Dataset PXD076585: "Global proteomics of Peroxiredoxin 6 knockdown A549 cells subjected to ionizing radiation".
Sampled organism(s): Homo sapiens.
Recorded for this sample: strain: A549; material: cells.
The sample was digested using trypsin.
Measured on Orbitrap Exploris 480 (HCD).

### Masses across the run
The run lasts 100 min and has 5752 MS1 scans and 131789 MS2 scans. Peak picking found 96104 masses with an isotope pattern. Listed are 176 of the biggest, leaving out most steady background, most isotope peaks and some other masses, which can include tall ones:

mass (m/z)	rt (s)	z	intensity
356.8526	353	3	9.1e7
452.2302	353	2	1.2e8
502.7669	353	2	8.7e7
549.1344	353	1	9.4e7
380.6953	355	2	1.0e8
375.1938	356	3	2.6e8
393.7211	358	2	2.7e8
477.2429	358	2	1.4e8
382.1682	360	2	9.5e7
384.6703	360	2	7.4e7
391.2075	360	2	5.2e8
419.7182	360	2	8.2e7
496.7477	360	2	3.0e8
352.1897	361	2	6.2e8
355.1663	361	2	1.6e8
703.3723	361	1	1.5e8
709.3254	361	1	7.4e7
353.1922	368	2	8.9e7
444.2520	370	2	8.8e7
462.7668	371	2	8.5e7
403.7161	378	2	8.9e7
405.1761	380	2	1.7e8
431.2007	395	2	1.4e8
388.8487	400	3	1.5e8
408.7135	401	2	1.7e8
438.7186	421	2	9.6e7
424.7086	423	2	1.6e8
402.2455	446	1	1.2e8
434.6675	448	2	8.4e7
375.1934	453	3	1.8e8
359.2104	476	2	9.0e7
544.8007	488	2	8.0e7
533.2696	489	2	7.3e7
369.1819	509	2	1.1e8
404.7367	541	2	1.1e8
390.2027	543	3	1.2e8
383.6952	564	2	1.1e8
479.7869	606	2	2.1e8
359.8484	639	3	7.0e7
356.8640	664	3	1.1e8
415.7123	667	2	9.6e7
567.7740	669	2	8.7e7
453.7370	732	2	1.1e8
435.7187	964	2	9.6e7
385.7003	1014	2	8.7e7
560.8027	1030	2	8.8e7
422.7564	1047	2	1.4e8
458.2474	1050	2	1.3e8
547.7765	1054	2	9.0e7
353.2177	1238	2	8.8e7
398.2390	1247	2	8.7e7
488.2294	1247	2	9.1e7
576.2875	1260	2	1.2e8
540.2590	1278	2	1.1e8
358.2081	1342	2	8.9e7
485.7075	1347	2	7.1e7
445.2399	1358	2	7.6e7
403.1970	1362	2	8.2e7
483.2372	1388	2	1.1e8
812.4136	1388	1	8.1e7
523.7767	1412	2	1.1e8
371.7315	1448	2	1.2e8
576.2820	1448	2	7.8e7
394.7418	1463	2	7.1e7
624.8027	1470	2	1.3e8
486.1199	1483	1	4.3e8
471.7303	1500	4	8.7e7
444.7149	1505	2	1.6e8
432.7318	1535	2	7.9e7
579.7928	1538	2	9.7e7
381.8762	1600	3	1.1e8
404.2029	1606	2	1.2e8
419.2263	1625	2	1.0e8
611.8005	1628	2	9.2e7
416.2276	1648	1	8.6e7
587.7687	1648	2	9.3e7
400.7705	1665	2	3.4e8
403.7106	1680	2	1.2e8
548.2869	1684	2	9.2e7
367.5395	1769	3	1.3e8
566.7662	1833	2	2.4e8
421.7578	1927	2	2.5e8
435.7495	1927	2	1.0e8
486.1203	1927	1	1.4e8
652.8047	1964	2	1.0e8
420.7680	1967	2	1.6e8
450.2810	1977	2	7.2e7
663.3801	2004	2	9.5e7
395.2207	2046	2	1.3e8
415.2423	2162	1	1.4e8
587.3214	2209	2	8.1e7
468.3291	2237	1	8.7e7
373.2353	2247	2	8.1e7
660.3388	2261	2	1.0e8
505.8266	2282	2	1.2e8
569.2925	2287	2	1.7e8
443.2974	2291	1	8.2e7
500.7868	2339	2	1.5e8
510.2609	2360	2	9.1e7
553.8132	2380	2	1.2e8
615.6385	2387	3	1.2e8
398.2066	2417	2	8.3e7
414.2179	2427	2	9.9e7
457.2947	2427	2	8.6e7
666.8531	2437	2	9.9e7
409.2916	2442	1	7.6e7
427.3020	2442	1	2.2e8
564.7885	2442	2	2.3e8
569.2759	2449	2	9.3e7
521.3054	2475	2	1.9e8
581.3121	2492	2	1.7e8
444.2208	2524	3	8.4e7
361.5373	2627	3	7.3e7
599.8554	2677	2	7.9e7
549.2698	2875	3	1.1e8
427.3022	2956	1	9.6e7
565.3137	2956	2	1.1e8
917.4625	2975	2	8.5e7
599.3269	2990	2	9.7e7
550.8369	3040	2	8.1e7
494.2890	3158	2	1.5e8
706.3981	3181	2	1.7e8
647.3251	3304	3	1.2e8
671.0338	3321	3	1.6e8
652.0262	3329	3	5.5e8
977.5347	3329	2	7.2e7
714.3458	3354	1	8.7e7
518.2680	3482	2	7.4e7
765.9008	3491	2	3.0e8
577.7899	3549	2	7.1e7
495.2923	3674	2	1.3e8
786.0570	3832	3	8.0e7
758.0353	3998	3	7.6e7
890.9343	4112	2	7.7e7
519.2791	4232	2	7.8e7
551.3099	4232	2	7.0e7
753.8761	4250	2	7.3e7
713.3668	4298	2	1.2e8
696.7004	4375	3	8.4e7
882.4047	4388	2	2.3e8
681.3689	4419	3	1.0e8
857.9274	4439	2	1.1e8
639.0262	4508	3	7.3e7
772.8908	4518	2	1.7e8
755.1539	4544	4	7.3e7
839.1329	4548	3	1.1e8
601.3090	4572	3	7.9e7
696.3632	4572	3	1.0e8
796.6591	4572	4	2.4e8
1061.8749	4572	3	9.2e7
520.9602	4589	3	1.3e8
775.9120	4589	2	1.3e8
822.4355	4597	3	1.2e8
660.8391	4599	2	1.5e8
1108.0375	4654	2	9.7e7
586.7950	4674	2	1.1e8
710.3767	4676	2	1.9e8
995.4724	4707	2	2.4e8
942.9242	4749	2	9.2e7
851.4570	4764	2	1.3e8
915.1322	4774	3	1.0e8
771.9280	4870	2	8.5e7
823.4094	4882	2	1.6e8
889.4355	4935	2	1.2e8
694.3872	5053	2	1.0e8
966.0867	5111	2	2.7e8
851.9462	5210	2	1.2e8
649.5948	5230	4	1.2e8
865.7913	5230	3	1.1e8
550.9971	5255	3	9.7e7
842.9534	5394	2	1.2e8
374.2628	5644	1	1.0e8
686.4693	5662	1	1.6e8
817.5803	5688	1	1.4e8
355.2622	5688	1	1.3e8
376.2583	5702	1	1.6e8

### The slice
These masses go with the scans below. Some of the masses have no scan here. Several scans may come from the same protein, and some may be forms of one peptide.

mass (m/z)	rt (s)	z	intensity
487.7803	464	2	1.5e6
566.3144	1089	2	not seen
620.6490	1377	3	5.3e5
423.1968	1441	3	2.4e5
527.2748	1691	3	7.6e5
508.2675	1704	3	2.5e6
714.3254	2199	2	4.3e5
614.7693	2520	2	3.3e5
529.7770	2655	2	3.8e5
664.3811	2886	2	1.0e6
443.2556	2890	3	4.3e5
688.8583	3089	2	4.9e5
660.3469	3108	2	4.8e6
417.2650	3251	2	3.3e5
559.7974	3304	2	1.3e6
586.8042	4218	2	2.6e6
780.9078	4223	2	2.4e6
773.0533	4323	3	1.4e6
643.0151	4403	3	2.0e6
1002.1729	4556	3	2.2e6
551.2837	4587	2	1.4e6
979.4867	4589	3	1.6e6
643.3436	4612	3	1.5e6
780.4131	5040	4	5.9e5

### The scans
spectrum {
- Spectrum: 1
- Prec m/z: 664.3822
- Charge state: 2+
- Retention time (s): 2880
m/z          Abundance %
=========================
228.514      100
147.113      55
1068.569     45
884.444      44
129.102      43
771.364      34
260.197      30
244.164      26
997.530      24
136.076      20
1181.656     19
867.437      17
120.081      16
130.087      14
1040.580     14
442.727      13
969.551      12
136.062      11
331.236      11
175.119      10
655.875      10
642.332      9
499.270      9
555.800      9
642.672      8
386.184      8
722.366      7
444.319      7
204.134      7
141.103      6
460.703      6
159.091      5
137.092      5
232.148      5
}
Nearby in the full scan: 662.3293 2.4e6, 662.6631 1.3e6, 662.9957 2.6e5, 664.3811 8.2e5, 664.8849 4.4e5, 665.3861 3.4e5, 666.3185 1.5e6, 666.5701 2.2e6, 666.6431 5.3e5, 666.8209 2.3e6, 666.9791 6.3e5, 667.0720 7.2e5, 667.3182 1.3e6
Identified fragments:
- 147.113: y1
- 1068.569: b9
- 884.444: b7
- 129.102: y1-H2O
- 771.364: b6
- 260.197: y2
- 997.530: b8
- 1181.656: b10
- 130.087: y1-NH3
- 1040.580: a9
- 442.727: b7^2
- 331.236: y3
- 655.875: precursor-NH3^2
- 499.270: b8^2
- 386.184: b6^2
- 444.319: y4
Likeliest peptide: RQVEEEILALK
Est. probability: 0.99
Other candidates: none found

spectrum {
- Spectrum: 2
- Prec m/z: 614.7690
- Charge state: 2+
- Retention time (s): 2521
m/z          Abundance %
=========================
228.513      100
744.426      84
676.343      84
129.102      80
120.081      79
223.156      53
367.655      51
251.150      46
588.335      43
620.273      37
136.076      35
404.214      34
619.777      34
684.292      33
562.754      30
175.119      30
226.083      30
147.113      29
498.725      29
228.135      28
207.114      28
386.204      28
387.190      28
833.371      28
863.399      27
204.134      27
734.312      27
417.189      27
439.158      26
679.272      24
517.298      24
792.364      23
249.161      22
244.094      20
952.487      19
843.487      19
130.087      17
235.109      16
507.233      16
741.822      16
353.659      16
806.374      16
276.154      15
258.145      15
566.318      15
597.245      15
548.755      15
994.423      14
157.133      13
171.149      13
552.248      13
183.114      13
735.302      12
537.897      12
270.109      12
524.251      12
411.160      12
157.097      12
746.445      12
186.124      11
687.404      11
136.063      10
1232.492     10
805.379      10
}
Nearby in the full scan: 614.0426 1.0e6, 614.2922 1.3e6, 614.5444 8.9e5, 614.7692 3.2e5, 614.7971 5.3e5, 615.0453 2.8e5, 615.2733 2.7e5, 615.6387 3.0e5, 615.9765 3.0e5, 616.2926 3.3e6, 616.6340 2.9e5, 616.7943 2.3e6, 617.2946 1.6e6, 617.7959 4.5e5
Identified fragments:
- 129.102: y1-H2O
- 120.081: F immonium
- 404.214: y3
- 147.113: y1
- 207.114: a2
- 386.204: y3-H2O
- 387.190: y3-NH3
- 863.399: y7
- 679.272: y5
- 792.364: y6
- 130.087: y1-NH3
- 235.109: b2
- 276.154: y2
- 258.145: y2-H2O
- 994.423: y8
Likeliest peptide: FSMALC[Carbamidomethyl]DQEK
Est. probability: 0.99
Other candidates: none found
Probable second peptide in the scan: HIDC[Carbamidomethyl]AHVYQNENEVGVAIQEK [z=4] - b2 251.150, y4 517.298, y5 588.335, b5 597.245, y6 687.404, y7 744.426, b7 833.371

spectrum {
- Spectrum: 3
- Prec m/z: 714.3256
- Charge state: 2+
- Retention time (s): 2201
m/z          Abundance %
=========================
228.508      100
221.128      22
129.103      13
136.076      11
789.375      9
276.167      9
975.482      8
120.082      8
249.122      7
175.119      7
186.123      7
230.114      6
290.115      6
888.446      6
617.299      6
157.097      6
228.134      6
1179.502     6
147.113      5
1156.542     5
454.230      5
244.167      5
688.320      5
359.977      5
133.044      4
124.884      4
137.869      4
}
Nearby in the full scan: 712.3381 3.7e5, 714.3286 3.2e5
Identified fragments:
- 136.076: Y immonium
- 789.375: y7
- 276.167: y2
- 975.482: y9
- 175.119: y1
- 290.115: b3
- 888.446: y8
- 617.299: y5
- 688.320: y6
Likeliest peptide: TMGYSVTAPEDTR
Est. probability: 0.99
Other candidates: none found

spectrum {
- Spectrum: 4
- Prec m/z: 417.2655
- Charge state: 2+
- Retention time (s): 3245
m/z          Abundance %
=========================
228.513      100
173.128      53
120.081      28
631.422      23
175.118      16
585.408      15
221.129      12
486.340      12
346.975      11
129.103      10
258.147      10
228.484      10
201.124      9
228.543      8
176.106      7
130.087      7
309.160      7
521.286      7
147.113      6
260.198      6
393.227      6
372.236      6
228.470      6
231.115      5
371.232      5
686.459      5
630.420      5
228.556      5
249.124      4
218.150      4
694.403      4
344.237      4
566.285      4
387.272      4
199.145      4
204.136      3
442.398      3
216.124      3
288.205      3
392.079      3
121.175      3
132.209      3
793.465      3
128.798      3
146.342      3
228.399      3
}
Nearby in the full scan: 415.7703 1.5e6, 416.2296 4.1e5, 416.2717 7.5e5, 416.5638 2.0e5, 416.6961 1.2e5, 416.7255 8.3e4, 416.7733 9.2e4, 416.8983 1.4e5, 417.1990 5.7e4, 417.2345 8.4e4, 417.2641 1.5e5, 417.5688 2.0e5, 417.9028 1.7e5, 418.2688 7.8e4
Identified fragments:
- 120.081: F immonium
- 175.118: y1
- 585.408: y5
- 221.129: a2
- 486.340: y4
- 231.115: b2-H2O
- 686.459: y6
- 249.124: b2
- 387.272: y3
- 288.205: y2
Likeliest peptide: FTVVVLR
Est. probability: 0.99
Other candidates: none found

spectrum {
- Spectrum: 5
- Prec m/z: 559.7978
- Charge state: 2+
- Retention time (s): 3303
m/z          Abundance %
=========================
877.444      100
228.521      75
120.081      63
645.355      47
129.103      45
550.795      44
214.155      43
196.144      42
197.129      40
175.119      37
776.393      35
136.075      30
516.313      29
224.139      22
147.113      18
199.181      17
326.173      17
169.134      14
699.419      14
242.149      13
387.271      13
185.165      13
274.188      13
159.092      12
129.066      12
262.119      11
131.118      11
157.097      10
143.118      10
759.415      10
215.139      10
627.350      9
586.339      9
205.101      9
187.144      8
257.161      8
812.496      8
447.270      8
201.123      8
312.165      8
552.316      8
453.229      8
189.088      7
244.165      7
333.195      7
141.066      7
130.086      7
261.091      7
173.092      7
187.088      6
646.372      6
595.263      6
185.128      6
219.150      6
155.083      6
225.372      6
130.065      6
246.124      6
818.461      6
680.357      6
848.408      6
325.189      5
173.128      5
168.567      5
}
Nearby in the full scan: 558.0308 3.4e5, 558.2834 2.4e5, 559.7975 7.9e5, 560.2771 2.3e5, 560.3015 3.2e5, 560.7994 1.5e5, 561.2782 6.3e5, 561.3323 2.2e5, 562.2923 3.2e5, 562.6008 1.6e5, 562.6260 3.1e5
Identified fragments:
- 877.444: y7
- 645.355: y5
- 550.795: precursor-H2O^2
- 214.155: a2
- 175.119: y1
- 776.393: y6
- 516.313: y4
- 224.139: b2-H2O
- 326.173: b3-NH3
- 242.149: b2
- 387.271: y3
- 274.188: y2
- 627.350: y5-H2O
- 257.161: y2-NH3
- 325.189: b3-H2O
Likeliest peptide: QITMEELVR
Est. probability: 0.99
Other candidates: none found

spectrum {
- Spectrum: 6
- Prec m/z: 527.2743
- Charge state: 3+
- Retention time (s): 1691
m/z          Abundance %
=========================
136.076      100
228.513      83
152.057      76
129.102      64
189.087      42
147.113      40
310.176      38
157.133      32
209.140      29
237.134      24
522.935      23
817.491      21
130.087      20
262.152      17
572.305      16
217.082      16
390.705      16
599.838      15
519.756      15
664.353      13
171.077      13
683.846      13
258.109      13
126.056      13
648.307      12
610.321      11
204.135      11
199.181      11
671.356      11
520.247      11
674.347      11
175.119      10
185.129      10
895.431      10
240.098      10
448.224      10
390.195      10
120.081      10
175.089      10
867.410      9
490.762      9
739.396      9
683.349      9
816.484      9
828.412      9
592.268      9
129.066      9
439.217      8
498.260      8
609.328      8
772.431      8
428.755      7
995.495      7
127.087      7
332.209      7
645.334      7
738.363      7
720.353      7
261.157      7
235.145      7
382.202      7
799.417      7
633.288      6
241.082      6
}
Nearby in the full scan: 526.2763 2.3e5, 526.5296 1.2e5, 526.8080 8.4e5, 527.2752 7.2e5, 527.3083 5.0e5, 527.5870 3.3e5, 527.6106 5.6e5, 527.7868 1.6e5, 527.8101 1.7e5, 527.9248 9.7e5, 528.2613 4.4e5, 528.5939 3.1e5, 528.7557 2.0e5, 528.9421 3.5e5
Identified fragments:
- 136.076: Y immonium
- 129.102: y1-H2O
- 147.113: y1
- 310.176: y2
- 130.087: y1-NH3
- 572.305: y4
- 895.431: b7
- 448.224: b7^2
- 439.217: b7-H2O^2
- 772.431: y6
- 645.334: b5
Likeliest peptide: SRK[Carbamidomethyl]ESYSIYVYK
Est. probability: 0.50
Other candidates: SRKE[Carbamidomethyl]SYSIYVYK - 0.20

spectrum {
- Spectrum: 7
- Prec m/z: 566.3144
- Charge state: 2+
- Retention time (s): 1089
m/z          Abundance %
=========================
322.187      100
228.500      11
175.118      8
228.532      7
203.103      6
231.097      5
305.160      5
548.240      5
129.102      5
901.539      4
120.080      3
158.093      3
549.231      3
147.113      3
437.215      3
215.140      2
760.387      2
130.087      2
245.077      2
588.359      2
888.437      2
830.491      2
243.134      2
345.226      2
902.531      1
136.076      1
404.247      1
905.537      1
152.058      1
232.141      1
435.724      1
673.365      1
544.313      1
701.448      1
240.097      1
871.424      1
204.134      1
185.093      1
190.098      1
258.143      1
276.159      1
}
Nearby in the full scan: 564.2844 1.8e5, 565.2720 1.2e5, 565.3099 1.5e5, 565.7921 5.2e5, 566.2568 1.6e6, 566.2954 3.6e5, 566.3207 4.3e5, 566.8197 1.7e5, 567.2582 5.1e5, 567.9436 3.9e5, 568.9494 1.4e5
Identified fragments:
- 203.103: a2
- 231.097: b2
- 129.102: y1-H2O
- 901.539: y8
- 147.113: y1
- 130.087: y1-NH3
- 830.491: y7
- 404.247: y3
- 701.448: y6
- 258.143: y2-H2O
- 276.159: y2
Likeliest peptide: TEAEIALKEK
Est. probability: 0.90
Other candidates: none found

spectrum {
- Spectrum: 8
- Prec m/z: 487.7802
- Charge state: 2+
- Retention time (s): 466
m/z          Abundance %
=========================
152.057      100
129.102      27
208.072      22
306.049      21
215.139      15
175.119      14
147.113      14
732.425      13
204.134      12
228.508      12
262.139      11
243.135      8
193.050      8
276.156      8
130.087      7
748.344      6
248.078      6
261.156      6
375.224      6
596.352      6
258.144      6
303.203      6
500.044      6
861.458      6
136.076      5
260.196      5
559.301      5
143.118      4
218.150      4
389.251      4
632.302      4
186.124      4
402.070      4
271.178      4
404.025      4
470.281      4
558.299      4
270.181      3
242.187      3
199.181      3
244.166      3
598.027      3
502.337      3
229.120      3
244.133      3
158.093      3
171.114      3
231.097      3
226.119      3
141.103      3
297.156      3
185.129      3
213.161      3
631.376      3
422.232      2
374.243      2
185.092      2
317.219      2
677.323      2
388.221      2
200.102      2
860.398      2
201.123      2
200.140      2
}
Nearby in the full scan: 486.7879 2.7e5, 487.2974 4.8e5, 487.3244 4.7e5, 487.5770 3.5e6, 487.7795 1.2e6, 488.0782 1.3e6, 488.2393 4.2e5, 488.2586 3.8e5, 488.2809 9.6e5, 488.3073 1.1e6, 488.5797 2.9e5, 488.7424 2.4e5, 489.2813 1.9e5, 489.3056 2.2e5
Identified fragments:
- 129.102: y1-H2O
- 215.139: a2
- 147.113: y1
- 732.425: y6
- 243.135: b2
- 130.087: y1-NH3
- 261.156: y2
- 861.458: y7
- 389.251: y3
- 502.337: y4
- 244.133: y2-NH3
- 631.376: y5
- 422.232: y7-H2O^2
Likeliest peptide: IETEIKNK
Est. probability: 0.99
Other candidates: none found

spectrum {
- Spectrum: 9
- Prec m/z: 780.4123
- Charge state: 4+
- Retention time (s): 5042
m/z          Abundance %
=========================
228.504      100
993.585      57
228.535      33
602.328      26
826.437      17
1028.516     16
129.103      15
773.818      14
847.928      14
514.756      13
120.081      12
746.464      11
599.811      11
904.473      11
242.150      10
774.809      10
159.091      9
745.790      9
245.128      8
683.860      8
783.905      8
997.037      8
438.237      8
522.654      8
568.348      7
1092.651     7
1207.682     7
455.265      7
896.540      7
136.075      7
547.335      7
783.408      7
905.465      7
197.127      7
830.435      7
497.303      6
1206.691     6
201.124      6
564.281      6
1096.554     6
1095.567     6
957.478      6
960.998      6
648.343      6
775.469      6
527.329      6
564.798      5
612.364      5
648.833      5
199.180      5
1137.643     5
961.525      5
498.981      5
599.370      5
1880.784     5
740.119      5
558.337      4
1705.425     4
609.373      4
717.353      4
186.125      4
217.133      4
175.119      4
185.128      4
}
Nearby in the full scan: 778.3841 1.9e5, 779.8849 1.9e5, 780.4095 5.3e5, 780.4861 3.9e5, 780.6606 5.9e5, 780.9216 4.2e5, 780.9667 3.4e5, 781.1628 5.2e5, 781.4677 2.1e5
Identified fragments:
- 602.328: y6
- 826.437: b7
- 1028.516: b9
- 847.928: y17^2
- 514.756: b9^2
- 599.811: b11^2
- 904.473: y18^2
- 242.150: internal AVA
- 683.860: y14^2
- 783.905: y16^2 M+1
- 783.408: y16^2
- 830.435: y8
- 957.478: b8
- 960.998: y19^2
- 648.343: y13^2
- 527.329: b4
- 717.353: y7
- 175.119: y1
Likeliest peptide: KD[Carbamidomethyl]LLPSDMAVALLEAQAGTGHIIDPATSAR
Est. probability: 0.35
Other candidates: K[Carbamidomethyl]DLLPSDMAVALLEAQAGTGHIIDPATSAR - 0.35; [Carbamidomethyl]-KDLLPSDMAVALLEAQAGTGHIIDPATSAR - 0.10; KDLLPSD[Carbamidomethyl]MAVALLEAQAGTGHIIDPATSAR - 0.05

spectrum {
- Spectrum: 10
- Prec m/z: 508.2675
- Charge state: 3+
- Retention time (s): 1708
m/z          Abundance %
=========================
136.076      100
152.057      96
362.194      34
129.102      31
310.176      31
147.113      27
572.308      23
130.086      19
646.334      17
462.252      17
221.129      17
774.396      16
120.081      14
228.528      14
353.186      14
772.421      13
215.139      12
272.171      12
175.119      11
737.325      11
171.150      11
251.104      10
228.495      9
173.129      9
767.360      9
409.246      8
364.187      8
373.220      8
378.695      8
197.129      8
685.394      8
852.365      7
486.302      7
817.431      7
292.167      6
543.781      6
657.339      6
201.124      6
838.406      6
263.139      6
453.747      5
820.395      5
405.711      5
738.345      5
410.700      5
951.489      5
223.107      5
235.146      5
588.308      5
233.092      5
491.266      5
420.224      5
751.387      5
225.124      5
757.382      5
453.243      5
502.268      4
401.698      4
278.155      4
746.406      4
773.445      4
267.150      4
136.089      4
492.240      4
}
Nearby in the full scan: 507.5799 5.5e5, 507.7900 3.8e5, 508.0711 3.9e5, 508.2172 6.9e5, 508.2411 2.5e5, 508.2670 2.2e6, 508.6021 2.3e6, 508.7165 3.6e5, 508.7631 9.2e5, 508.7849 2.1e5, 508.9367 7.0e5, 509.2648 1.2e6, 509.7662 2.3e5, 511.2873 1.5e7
Identified fragments:
- 136.076: Y immonium
- 129.102: y1-H2O
- 310.176: y2
- 147.113: y1
- 572.308: y4
- 130.086: y1-NH3
- 772.421: y6
- 409.246: y3
- 364.187: internal YSI
- 685.394: y5
- 292.167: y2-H2O
- 838.406: b7
- 820.395: b7-H2O
- 410.700: b7-H2O^2
- 951.489: b8
- 588.308: b5
- 502.268: precursor-H2O^3
Likeliest peptide: SRKESYSIYVYK
Est. probability: 0.99
Other candidates: none found

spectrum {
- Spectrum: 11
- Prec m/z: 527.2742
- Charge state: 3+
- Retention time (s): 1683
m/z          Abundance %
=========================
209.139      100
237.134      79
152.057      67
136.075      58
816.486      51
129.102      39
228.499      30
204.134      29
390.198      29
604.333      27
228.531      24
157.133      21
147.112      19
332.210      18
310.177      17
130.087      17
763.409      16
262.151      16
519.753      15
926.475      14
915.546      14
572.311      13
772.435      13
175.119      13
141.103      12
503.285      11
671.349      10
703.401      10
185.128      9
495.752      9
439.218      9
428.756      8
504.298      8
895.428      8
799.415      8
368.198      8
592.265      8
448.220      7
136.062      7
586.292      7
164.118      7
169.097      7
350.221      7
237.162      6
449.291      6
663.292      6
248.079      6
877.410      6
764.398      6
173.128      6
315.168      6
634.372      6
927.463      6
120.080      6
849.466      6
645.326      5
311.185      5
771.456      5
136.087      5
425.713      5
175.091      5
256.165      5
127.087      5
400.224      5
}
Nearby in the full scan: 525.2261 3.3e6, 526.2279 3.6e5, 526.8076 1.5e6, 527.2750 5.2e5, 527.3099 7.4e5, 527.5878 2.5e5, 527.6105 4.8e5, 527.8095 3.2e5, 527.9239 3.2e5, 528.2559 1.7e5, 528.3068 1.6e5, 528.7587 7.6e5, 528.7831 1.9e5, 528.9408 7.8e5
Identified fragments:
- 136.075: Y immonium
- 129.102: y1-H2O
- 147.112: y1
- 310.177: y2
- 130.087: y1-NH3
- 572.311: y4
- 772.435: y6
- 495.752: b8-H2O^2
- 439.218: b7-H2O^2
- 895.428: b7
- 448.220: b7^2
- 586.292: b9^2
- 877.410: b7-H2O
- 645.326: b5
Likeliest peptide: SRK[Carbamidomethyl]ESYSIYVYK
Est. probability: 0.50
Other candidates: SRKE[Carbamidomethyl]SYSIYVYK - 0.20

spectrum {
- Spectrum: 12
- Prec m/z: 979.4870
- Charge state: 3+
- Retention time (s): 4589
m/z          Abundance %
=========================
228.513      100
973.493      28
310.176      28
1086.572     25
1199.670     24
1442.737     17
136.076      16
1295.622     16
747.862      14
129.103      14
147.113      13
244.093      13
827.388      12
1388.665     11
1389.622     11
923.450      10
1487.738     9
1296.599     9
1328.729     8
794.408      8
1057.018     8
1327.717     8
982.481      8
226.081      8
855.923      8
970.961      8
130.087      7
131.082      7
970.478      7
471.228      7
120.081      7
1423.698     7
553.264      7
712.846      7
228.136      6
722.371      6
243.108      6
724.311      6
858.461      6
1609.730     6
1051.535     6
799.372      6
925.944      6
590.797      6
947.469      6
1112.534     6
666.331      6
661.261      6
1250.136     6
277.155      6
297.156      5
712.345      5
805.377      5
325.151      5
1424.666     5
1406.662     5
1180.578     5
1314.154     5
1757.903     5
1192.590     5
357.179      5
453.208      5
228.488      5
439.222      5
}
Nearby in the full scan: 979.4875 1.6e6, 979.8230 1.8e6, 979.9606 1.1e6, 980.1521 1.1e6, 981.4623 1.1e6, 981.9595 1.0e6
Identified fragments:
- 973.493: b9
- 310.176: y2
- 1086.572: b10
- 1199.670: b11
- 1442.737: b13
- 136.076: Y immonium
- 1295.622: y10
- 747.862: y12^2
- 129.103: y1-H2O
- 147.113: y1
- 244.093: internal QD
- 923.450: y7
- 1328.729: b12 M+1
- 794.408: y6
- 1327.717: b12
- 982.481: y16^2
- 130.087: y1-NH3
- 131.082: a2
- 1423.698: y11
- 553.264: y4
- 712.846: y11^2 M+1
- 228.136: internal LN
- 858.461: b8
- 1609.730: y13
- 1051.535: y8
- 925.944: y15^2
- 590.797: y9^2
- 712.345: y11^2
- 805.377: y13^2
- 1406.662: y11-NH3
- 1180.578: y9
- 1314.154: b23^2
- 1192.590: b21^2
- 357.179: internal LQD
- 439.222: y3
Likeliest peptide: SATVTRLEDLLQDAQDEKEQLNEYK
Est. probability: 0.99
Other candidates: none found

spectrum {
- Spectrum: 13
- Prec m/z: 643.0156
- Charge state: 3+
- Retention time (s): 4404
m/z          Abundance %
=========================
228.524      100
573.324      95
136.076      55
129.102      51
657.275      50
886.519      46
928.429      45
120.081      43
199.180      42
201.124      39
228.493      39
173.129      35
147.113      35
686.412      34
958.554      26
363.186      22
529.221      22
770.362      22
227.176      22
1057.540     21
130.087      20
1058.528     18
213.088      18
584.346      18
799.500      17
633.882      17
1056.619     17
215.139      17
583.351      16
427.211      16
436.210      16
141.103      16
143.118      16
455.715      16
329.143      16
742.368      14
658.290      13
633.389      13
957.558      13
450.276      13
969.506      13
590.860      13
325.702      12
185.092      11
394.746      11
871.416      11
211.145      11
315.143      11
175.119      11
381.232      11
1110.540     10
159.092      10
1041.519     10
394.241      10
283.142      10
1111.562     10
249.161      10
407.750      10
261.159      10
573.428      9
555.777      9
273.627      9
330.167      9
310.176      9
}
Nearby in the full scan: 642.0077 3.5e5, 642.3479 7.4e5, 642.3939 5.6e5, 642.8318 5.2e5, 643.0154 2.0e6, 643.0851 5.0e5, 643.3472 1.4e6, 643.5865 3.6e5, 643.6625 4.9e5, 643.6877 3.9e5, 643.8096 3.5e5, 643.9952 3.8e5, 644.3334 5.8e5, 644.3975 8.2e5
Identified fragments:
- 573.324: y5
- 129.102: y1-H2O
- 657.275: b5
- 886.519: y8
- 928.429: b8
- 147.113: y1
- 686.412: y6
- 363.186: y3
- 529.221: b4
- 770.362: b6
- 130.087: y1-NH3
- 799.500: y7
- 1056.619: y10
- 427.211: b7-H2O^2
- 436.210: b7^2
- 455.715: b8-H2O^2
- 329.143: b5^2
- 742.368: a6
- 871.416: b7
- 1110.540: b10-H2O
- 1041.519: b9
- 555.777: b10-H2O^2
- 330.167: internal LSE
Likeliest peptide: C[Carbamidomethyl]RPDQLTGLSLLPLSEK
Est. probability: 0.99
Other candidates: none found

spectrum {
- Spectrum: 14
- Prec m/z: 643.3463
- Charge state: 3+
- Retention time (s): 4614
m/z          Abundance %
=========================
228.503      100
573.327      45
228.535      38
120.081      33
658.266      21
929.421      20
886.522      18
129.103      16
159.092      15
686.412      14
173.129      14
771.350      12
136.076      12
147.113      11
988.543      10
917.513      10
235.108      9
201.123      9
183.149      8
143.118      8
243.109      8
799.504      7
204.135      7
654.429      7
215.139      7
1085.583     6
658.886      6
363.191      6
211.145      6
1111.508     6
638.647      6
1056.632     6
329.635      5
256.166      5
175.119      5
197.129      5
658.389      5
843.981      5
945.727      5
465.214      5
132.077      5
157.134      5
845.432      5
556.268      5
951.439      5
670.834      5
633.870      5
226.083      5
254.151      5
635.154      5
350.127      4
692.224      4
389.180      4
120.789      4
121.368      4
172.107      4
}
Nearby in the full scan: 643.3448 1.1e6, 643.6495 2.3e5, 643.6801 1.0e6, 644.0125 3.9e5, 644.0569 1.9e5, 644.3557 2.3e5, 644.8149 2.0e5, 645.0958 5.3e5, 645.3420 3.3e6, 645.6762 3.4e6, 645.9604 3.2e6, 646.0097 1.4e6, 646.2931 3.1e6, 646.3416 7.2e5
Compared with scan 13, this peptide measures about 0.99 Da heavier. Shared peaks include scan 13's y1, y3, y5, y6, y7, y8 and y10. Moved by the same mass, divided by the ion's charge: that scan's b5 to 658.266, b5^2 to 329.635, b6 to 771.350, b8 to 929.421.
Identified fragments:
- 573.327: y5
- 658.266: b5
- 929.421: b8
- 886.522: y8
- 129.103: y1-H2O
- 686.412: y6
- 771.350: b6
- 147.113: y1
- 799.504: y7
- 363.191: y3
- 1056.632: y10
- 329.635: b5^2
- 465.214: b8^2
- 556.268: b10-H2O^2
Likeliest peptide: C[Carbamidomethyl]RPDQ[Deamidated]LTGLSLLPLSEK
Est. probability: 0.90
Other candidates: C[Carbamidomethyl]R[Deamidated]PDQLTGLSLLPLSEK - 0.05

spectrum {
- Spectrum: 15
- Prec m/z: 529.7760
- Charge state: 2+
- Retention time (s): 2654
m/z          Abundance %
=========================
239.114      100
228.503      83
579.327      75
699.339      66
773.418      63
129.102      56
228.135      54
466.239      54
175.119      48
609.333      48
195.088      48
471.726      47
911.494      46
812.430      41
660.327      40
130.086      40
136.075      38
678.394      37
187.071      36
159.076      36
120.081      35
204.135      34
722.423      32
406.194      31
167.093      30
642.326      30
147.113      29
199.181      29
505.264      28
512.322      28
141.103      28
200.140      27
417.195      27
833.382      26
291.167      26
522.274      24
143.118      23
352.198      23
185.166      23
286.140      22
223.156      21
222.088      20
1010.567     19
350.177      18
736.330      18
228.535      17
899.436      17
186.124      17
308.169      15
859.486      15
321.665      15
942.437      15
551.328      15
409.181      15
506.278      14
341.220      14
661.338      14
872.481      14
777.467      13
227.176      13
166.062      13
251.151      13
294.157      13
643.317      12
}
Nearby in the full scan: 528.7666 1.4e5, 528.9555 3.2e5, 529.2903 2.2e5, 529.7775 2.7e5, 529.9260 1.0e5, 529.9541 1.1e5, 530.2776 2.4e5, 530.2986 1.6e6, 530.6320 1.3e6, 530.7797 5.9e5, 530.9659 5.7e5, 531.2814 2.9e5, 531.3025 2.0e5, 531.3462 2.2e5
Identified fragments:
- 773.418: y6
- 175.119: y1
- 660.327: y5
- 187.071: b2
- 159.076: a2
- 642.326: y5-H2O
- 286.140: b3
- 321.665: y5-H2O^2
- 872.481: y7
Likeliest peptide: DAVIQDLER
Est. probability: 0.98
Other candidates: none found

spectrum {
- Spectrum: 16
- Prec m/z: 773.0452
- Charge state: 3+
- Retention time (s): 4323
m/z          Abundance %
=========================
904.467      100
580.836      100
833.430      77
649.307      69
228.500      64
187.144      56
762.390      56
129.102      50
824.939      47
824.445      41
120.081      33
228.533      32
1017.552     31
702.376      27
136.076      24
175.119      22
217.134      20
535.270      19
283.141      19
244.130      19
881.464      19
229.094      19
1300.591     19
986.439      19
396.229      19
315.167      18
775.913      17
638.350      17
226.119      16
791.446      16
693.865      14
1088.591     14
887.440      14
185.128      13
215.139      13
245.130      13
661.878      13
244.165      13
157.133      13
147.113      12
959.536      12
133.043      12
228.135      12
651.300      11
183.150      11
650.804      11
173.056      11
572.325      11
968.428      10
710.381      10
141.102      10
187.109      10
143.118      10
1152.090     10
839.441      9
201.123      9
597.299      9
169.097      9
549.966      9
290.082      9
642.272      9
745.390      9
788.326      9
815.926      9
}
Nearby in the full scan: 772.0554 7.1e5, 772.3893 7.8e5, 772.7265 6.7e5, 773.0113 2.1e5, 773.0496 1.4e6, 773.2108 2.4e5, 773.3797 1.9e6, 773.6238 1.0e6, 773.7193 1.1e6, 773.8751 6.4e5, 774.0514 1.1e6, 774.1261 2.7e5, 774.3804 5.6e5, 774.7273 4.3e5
Identified fragments:
- 904.467: y8
- 833.430: y7
- 649.307: y5
- 762.390: y6
- 1017.552: y9
- 175.119: y1
- 535.270: y4
- 283.141: internal PGQ
- 244.130: b2
- 1300.591: b12
- 315.167: b3
- 226.119: b2-H2O
- 1088.591: y10
- 887.440: y8-NH3
- 133.043: C(cam) immonium
- 651.300: b12^2 M+1
- 650.804: b12^2
- 710.381: b7
- 839.441: b8
- 597.299: b6
Likeliest peptide: DKAPGQLEC[Carbamidomethyl]ETAIAALNSC[Carbamidomethyl]LR
Est. probability: 0.99
Other candidates: none found

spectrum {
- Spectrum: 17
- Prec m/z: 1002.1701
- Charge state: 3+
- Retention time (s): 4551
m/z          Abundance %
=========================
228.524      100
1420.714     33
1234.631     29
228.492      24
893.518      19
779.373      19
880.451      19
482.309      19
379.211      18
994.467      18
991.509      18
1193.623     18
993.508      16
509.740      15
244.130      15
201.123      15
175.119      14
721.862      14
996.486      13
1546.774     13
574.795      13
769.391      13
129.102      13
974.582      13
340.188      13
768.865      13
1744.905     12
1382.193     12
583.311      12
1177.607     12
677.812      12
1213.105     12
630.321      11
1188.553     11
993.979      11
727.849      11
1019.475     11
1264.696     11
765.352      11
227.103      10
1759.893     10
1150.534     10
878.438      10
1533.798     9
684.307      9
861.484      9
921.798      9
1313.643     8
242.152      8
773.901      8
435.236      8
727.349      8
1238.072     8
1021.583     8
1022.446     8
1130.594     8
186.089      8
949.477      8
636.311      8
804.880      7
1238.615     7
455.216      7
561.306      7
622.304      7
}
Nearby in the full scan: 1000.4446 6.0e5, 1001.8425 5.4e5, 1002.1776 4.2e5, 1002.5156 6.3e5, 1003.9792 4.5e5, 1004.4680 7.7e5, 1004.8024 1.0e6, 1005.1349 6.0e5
Identified fragments:
- 1420.714: b26-NH3^2
- 379.211: b3
- 996.486: y18-H2O^2
- 1546.774: y14
- 769.391: b14-NH3^2
- 129.102: y1-H2O
- 974.582: y9
- 1744.905: y16
- 1213.105: y22^2
- 630.321: b11^2
- 861.484: y8
- 242.152: b2
- 773.901: y14^2
- 561.306: b5-H2O
Likeliest peptide: IQHSITAQDHQPTPDSC[Carbamidomethyl]IISMVVGQLK as its M+1 isotope
Est. probability: 0.70
Other candidates: IQHSITAQ[Deamidated]DHQPTPDSC[Carbamidomethyl]IISMVVGQLK - 0.15

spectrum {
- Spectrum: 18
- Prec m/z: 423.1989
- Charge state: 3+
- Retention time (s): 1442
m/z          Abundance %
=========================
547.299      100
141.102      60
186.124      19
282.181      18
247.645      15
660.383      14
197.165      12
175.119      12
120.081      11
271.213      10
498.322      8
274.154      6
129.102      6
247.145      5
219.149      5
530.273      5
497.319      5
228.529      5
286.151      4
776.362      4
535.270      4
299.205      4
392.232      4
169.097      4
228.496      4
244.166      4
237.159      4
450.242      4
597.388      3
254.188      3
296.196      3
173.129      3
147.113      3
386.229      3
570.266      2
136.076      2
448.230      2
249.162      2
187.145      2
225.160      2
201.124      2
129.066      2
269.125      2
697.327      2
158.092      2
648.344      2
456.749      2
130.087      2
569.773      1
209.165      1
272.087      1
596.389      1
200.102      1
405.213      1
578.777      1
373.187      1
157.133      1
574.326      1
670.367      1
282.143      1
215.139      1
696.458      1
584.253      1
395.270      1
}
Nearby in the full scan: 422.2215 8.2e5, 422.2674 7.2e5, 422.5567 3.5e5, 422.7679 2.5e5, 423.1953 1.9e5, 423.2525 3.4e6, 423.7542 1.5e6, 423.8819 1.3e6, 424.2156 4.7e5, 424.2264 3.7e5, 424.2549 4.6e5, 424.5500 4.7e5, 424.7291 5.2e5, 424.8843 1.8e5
Identified fragments:
- 129.102: y1-H2O
- 147.113: y1
- 570.266: y11^2
- 130.087: y1-NH3
- 282.143: y5^2
Likeliest peptide: QESSSSVNTSNK
Est. probability: 0.55
Other candidates: none found

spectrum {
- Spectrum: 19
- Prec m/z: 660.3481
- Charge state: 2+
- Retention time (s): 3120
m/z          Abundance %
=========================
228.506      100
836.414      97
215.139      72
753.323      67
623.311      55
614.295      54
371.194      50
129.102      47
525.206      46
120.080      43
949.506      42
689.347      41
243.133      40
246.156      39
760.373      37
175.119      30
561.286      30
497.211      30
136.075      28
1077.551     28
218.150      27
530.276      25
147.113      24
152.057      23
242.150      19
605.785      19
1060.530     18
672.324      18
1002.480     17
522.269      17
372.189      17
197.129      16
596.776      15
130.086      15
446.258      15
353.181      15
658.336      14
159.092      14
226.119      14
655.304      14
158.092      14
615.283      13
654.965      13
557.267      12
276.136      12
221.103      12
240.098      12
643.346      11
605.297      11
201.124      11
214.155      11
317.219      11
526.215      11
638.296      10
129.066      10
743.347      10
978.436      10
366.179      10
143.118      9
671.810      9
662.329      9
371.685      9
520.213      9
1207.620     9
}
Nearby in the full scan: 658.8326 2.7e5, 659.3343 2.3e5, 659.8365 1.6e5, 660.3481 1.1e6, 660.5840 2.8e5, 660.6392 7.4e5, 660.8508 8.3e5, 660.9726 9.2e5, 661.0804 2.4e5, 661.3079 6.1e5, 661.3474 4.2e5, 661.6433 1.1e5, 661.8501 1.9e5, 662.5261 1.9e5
Identified fragments:
- 836.414: y7
- 215.139: a2
- 371.194: b3
- 129.102: y1-H2O
- 120.080: F immonium
- 949.506: y8
- 689.347: y6
- 243.133: b2
- 561.286: y5
- 1077.551: y9
- 218.150: y2
- 530.276: y9-H2O^2
- 147.113: y1
- 1060.530: y9-NH3
- 672.324: y6-NH3
- 130.086: y1-NH3
- 446.258: y4
- 353.181: b3-H2O
- 201.124: y2-NH3
- 317.219: y3
Likeliest peptide: LEQLFQDEVAK
Est. probability: 0.99
Other candidates: none found

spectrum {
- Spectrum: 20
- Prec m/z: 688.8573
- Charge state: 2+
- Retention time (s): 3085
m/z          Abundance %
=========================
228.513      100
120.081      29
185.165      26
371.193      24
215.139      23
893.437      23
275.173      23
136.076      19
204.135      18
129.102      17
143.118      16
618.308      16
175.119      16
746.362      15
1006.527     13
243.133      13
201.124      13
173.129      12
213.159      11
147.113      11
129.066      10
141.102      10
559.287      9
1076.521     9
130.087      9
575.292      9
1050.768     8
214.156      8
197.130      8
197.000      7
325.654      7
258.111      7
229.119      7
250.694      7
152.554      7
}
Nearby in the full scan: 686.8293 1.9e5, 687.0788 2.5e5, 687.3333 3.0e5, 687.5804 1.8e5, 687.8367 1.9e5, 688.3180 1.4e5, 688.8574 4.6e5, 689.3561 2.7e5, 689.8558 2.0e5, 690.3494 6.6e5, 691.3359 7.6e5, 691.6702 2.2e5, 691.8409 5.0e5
Identified fragments:
- 120.081: F immonium
- 371.193: b3
- 215.139: a2
- 893.437: y7
- 129.102: y1-H2O
- 618.308: y5
- 746.362: y6
- 1006.527: y8
- 243.133: b2
- 201.124: y2-NH3
- 147.113: y1
- 130.087: y1-NH3
Likeliest peptide: LEQLFQD[Carbamidomethyl]EVAK
Est. probability: 0.30
Other candidates: LEQLFQDE[Carbamidomethyl]VAK - 0.30

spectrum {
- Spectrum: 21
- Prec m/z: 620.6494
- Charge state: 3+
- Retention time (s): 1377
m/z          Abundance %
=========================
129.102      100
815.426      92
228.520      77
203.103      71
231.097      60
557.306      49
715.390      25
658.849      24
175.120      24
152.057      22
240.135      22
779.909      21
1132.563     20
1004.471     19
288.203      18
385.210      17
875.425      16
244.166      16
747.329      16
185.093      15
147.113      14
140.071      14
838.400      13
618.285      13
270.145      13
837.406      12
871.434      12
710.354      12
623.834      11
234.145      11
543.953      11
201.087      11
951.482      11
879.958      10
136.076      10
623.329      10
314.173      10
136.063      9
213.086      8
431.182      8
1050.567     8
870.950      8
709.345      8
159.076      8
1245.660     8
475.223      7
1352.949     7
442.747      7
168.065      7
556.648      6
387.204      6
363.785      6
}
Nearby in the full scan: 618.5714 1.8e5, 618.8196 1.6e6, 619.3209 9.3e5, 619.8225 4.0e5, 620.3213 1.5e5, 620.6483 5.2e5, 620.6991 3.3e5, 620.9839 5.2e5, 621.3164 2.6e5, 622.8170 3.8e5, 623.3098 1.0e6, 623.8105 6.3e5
Against scan 7, this peptide measures about 728.31 Da heavier. Shared peaks include scan 7's b2. Moved by the same mass: that scan's y1 to 875.425 (y7 here), y2 to 1004.471 (y8 here), y3 to 1132.563 (y9 here).
Identified fragments:
- 815.426: y14^2
- 203.103: a2
- 231.097: b2
- 557.306: b10^2
- 715.390: y12^2
- 658.849: y11^2
- 175.120: y1
- 779.909: y13^2
- 1132.563: y9
- 1004.471: y8
- 385.210: internal AEIA
- 875.425: y7
- 747.329: y6
- 618.285: y5
- 871.434: y15-NH3^2
- 623.834: y10^2 M+1
- 543.953: y14^3
- 201.087: internal EA
- 879.958: y15^2
- 623.329: y10^2
- 314.173: internal AEI
- 213.086: b2-H2O
- 431.182: b4
- 870.950: y15-H2O^2
- 1245.660: y10
Likeliest peptide: TEAEIALKEKEAENER
Est. probability: 0.99
Other candidates: none found

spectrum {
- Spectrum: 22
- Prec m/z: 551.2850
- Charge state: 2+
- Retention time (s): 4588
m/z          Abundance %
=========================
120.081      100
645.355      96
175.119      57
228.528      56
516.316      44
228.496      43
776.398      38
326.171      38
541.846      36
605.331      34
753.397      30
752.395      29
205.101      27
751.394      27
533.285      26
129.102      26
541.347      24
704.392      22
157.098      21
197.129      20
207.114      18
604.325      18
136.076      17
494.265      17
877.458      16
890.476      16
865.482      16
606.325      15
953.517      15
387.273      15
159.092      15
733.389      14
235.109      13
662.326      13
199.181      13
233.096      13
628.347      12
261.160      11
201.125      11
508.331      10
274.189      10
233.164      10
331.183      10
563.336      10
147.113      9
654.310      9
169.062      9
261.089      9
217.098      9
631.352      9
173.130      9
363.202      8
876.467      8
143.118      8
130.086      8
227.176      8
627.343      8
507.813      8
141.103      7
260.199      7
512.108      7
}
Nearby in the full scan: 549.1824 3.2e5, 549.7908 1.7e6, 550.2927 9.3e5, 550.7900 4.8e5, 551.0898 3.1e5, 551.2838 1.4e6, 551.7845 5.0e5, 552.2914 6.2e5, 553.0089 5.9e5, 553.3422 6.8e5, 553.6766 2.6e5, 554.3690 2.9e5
Relative to scan 5, this peptide measures about 17.03 Da lighter. Shared peaks include scan 5's y1, y2, y3, y4, y5, y6 and y7.
Identified fragments:
- 645.355: y5
- 175.119: y1
- 516.316: y4
- 776.398: y6
- 326.171: b3
- 197.129: a2
- 207.114: b2-H2O
- 877.458: y7
- 387.273: y3
- 274.189: y2
- 627.343: y5-H2O
Likeliest peptide: [Gln->pyro-Glu]-QITMEELVR
Est. probability: 0.99
Other candidates: none found

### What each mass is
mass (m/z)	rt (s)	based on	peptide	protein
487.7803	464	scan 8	IETEIKNK	CACYBP
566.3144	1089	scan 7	TEAEIALKEK	PLEC
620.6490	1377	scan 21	TEAEIALKEKEAENER	PLEC
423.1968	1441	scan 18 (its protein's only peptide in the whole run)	QESSSSVNTSNK (uncertain)	PTPN13, if the peptide is right (rests on one peptide)
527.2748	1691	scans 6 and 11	SRK[Carbamidomethyl]ESYSIYVYK (only a guess)	H2BC11 (or a close relative), if the peptide is right
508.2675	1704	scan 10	SRKESYSIYVYK	H2BC11 (or a close relative)
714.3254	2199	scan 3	TMGYSVTAPEDTR	PMM2
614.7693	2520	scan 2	FSMALC[Carbamidomethyl]DQEK	PLA2G4A
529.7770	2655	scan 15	DAVIQDLER	PALLD
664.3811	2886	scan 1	RQVEEEILALK	PLEC
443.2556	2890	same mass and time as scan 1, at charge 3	RQVEEEILALK	PLEC
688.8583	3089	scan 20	LEQLFQD[Carbamidomethyl]EVAK (only a guess)	PLEC, if the peptide is right
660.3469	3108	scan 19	LEQLFQDEVAK	PLEC
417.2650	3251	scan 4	FTVVVLR	PLA2G4A
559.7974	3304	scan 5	QITMEELVR	PLEC
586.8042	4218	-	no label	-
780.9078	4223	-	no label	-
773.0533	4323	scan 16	DKAPGQLEC[Carbamidomethyl]ETAIAALNSC[Carbamidomethyl]LR	TLN1
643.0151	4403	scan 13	C[Carbamidomethyl]RPDQLTGLSLLPLSEK	PLEC
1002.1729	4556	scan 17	IQHSITAQDHQPTPDSC[Carbamidomethyl]IISMVVGQLK as its M+1 isotope (uncertain)	NUTF2, if the peptide is right
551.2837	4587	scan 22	[Gln->pyro-Glu]-QITMEELVR	PLEC
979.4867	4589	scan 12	SATVTRLEDLLQDAQDEKEQLNEYK	PLEC
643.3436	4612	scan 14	C[Carbamidomethyl]RPDQ[Deamidated]LTGLSLLPLSEK (site uncertain)	PLEC
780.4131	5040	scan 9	KD[Carbamidomethyl]LLPSDMAVALLEAQAGTGHIIDPATSAR (site uncertain)	PLEC

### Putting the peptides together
- Scans 1, 5, 7, 9, 12, 13, 14, 19, 21 and 22: 8 peptides of Plectin (PLEC, Q15149). These scans cover residues 891-915, 1987-2002, 2058-2068, 2653-2663, 3183-3212, 3336-3352 and 4028-4036 of its 4684 residues. Scan 20 may belong here too.
- Scans 2 and 4: 2 peptides of Cytosolic phospholipase A2 (PLA2G4A, P47712). These scans cover residues 20-26 and 146-155 of its 749 residues.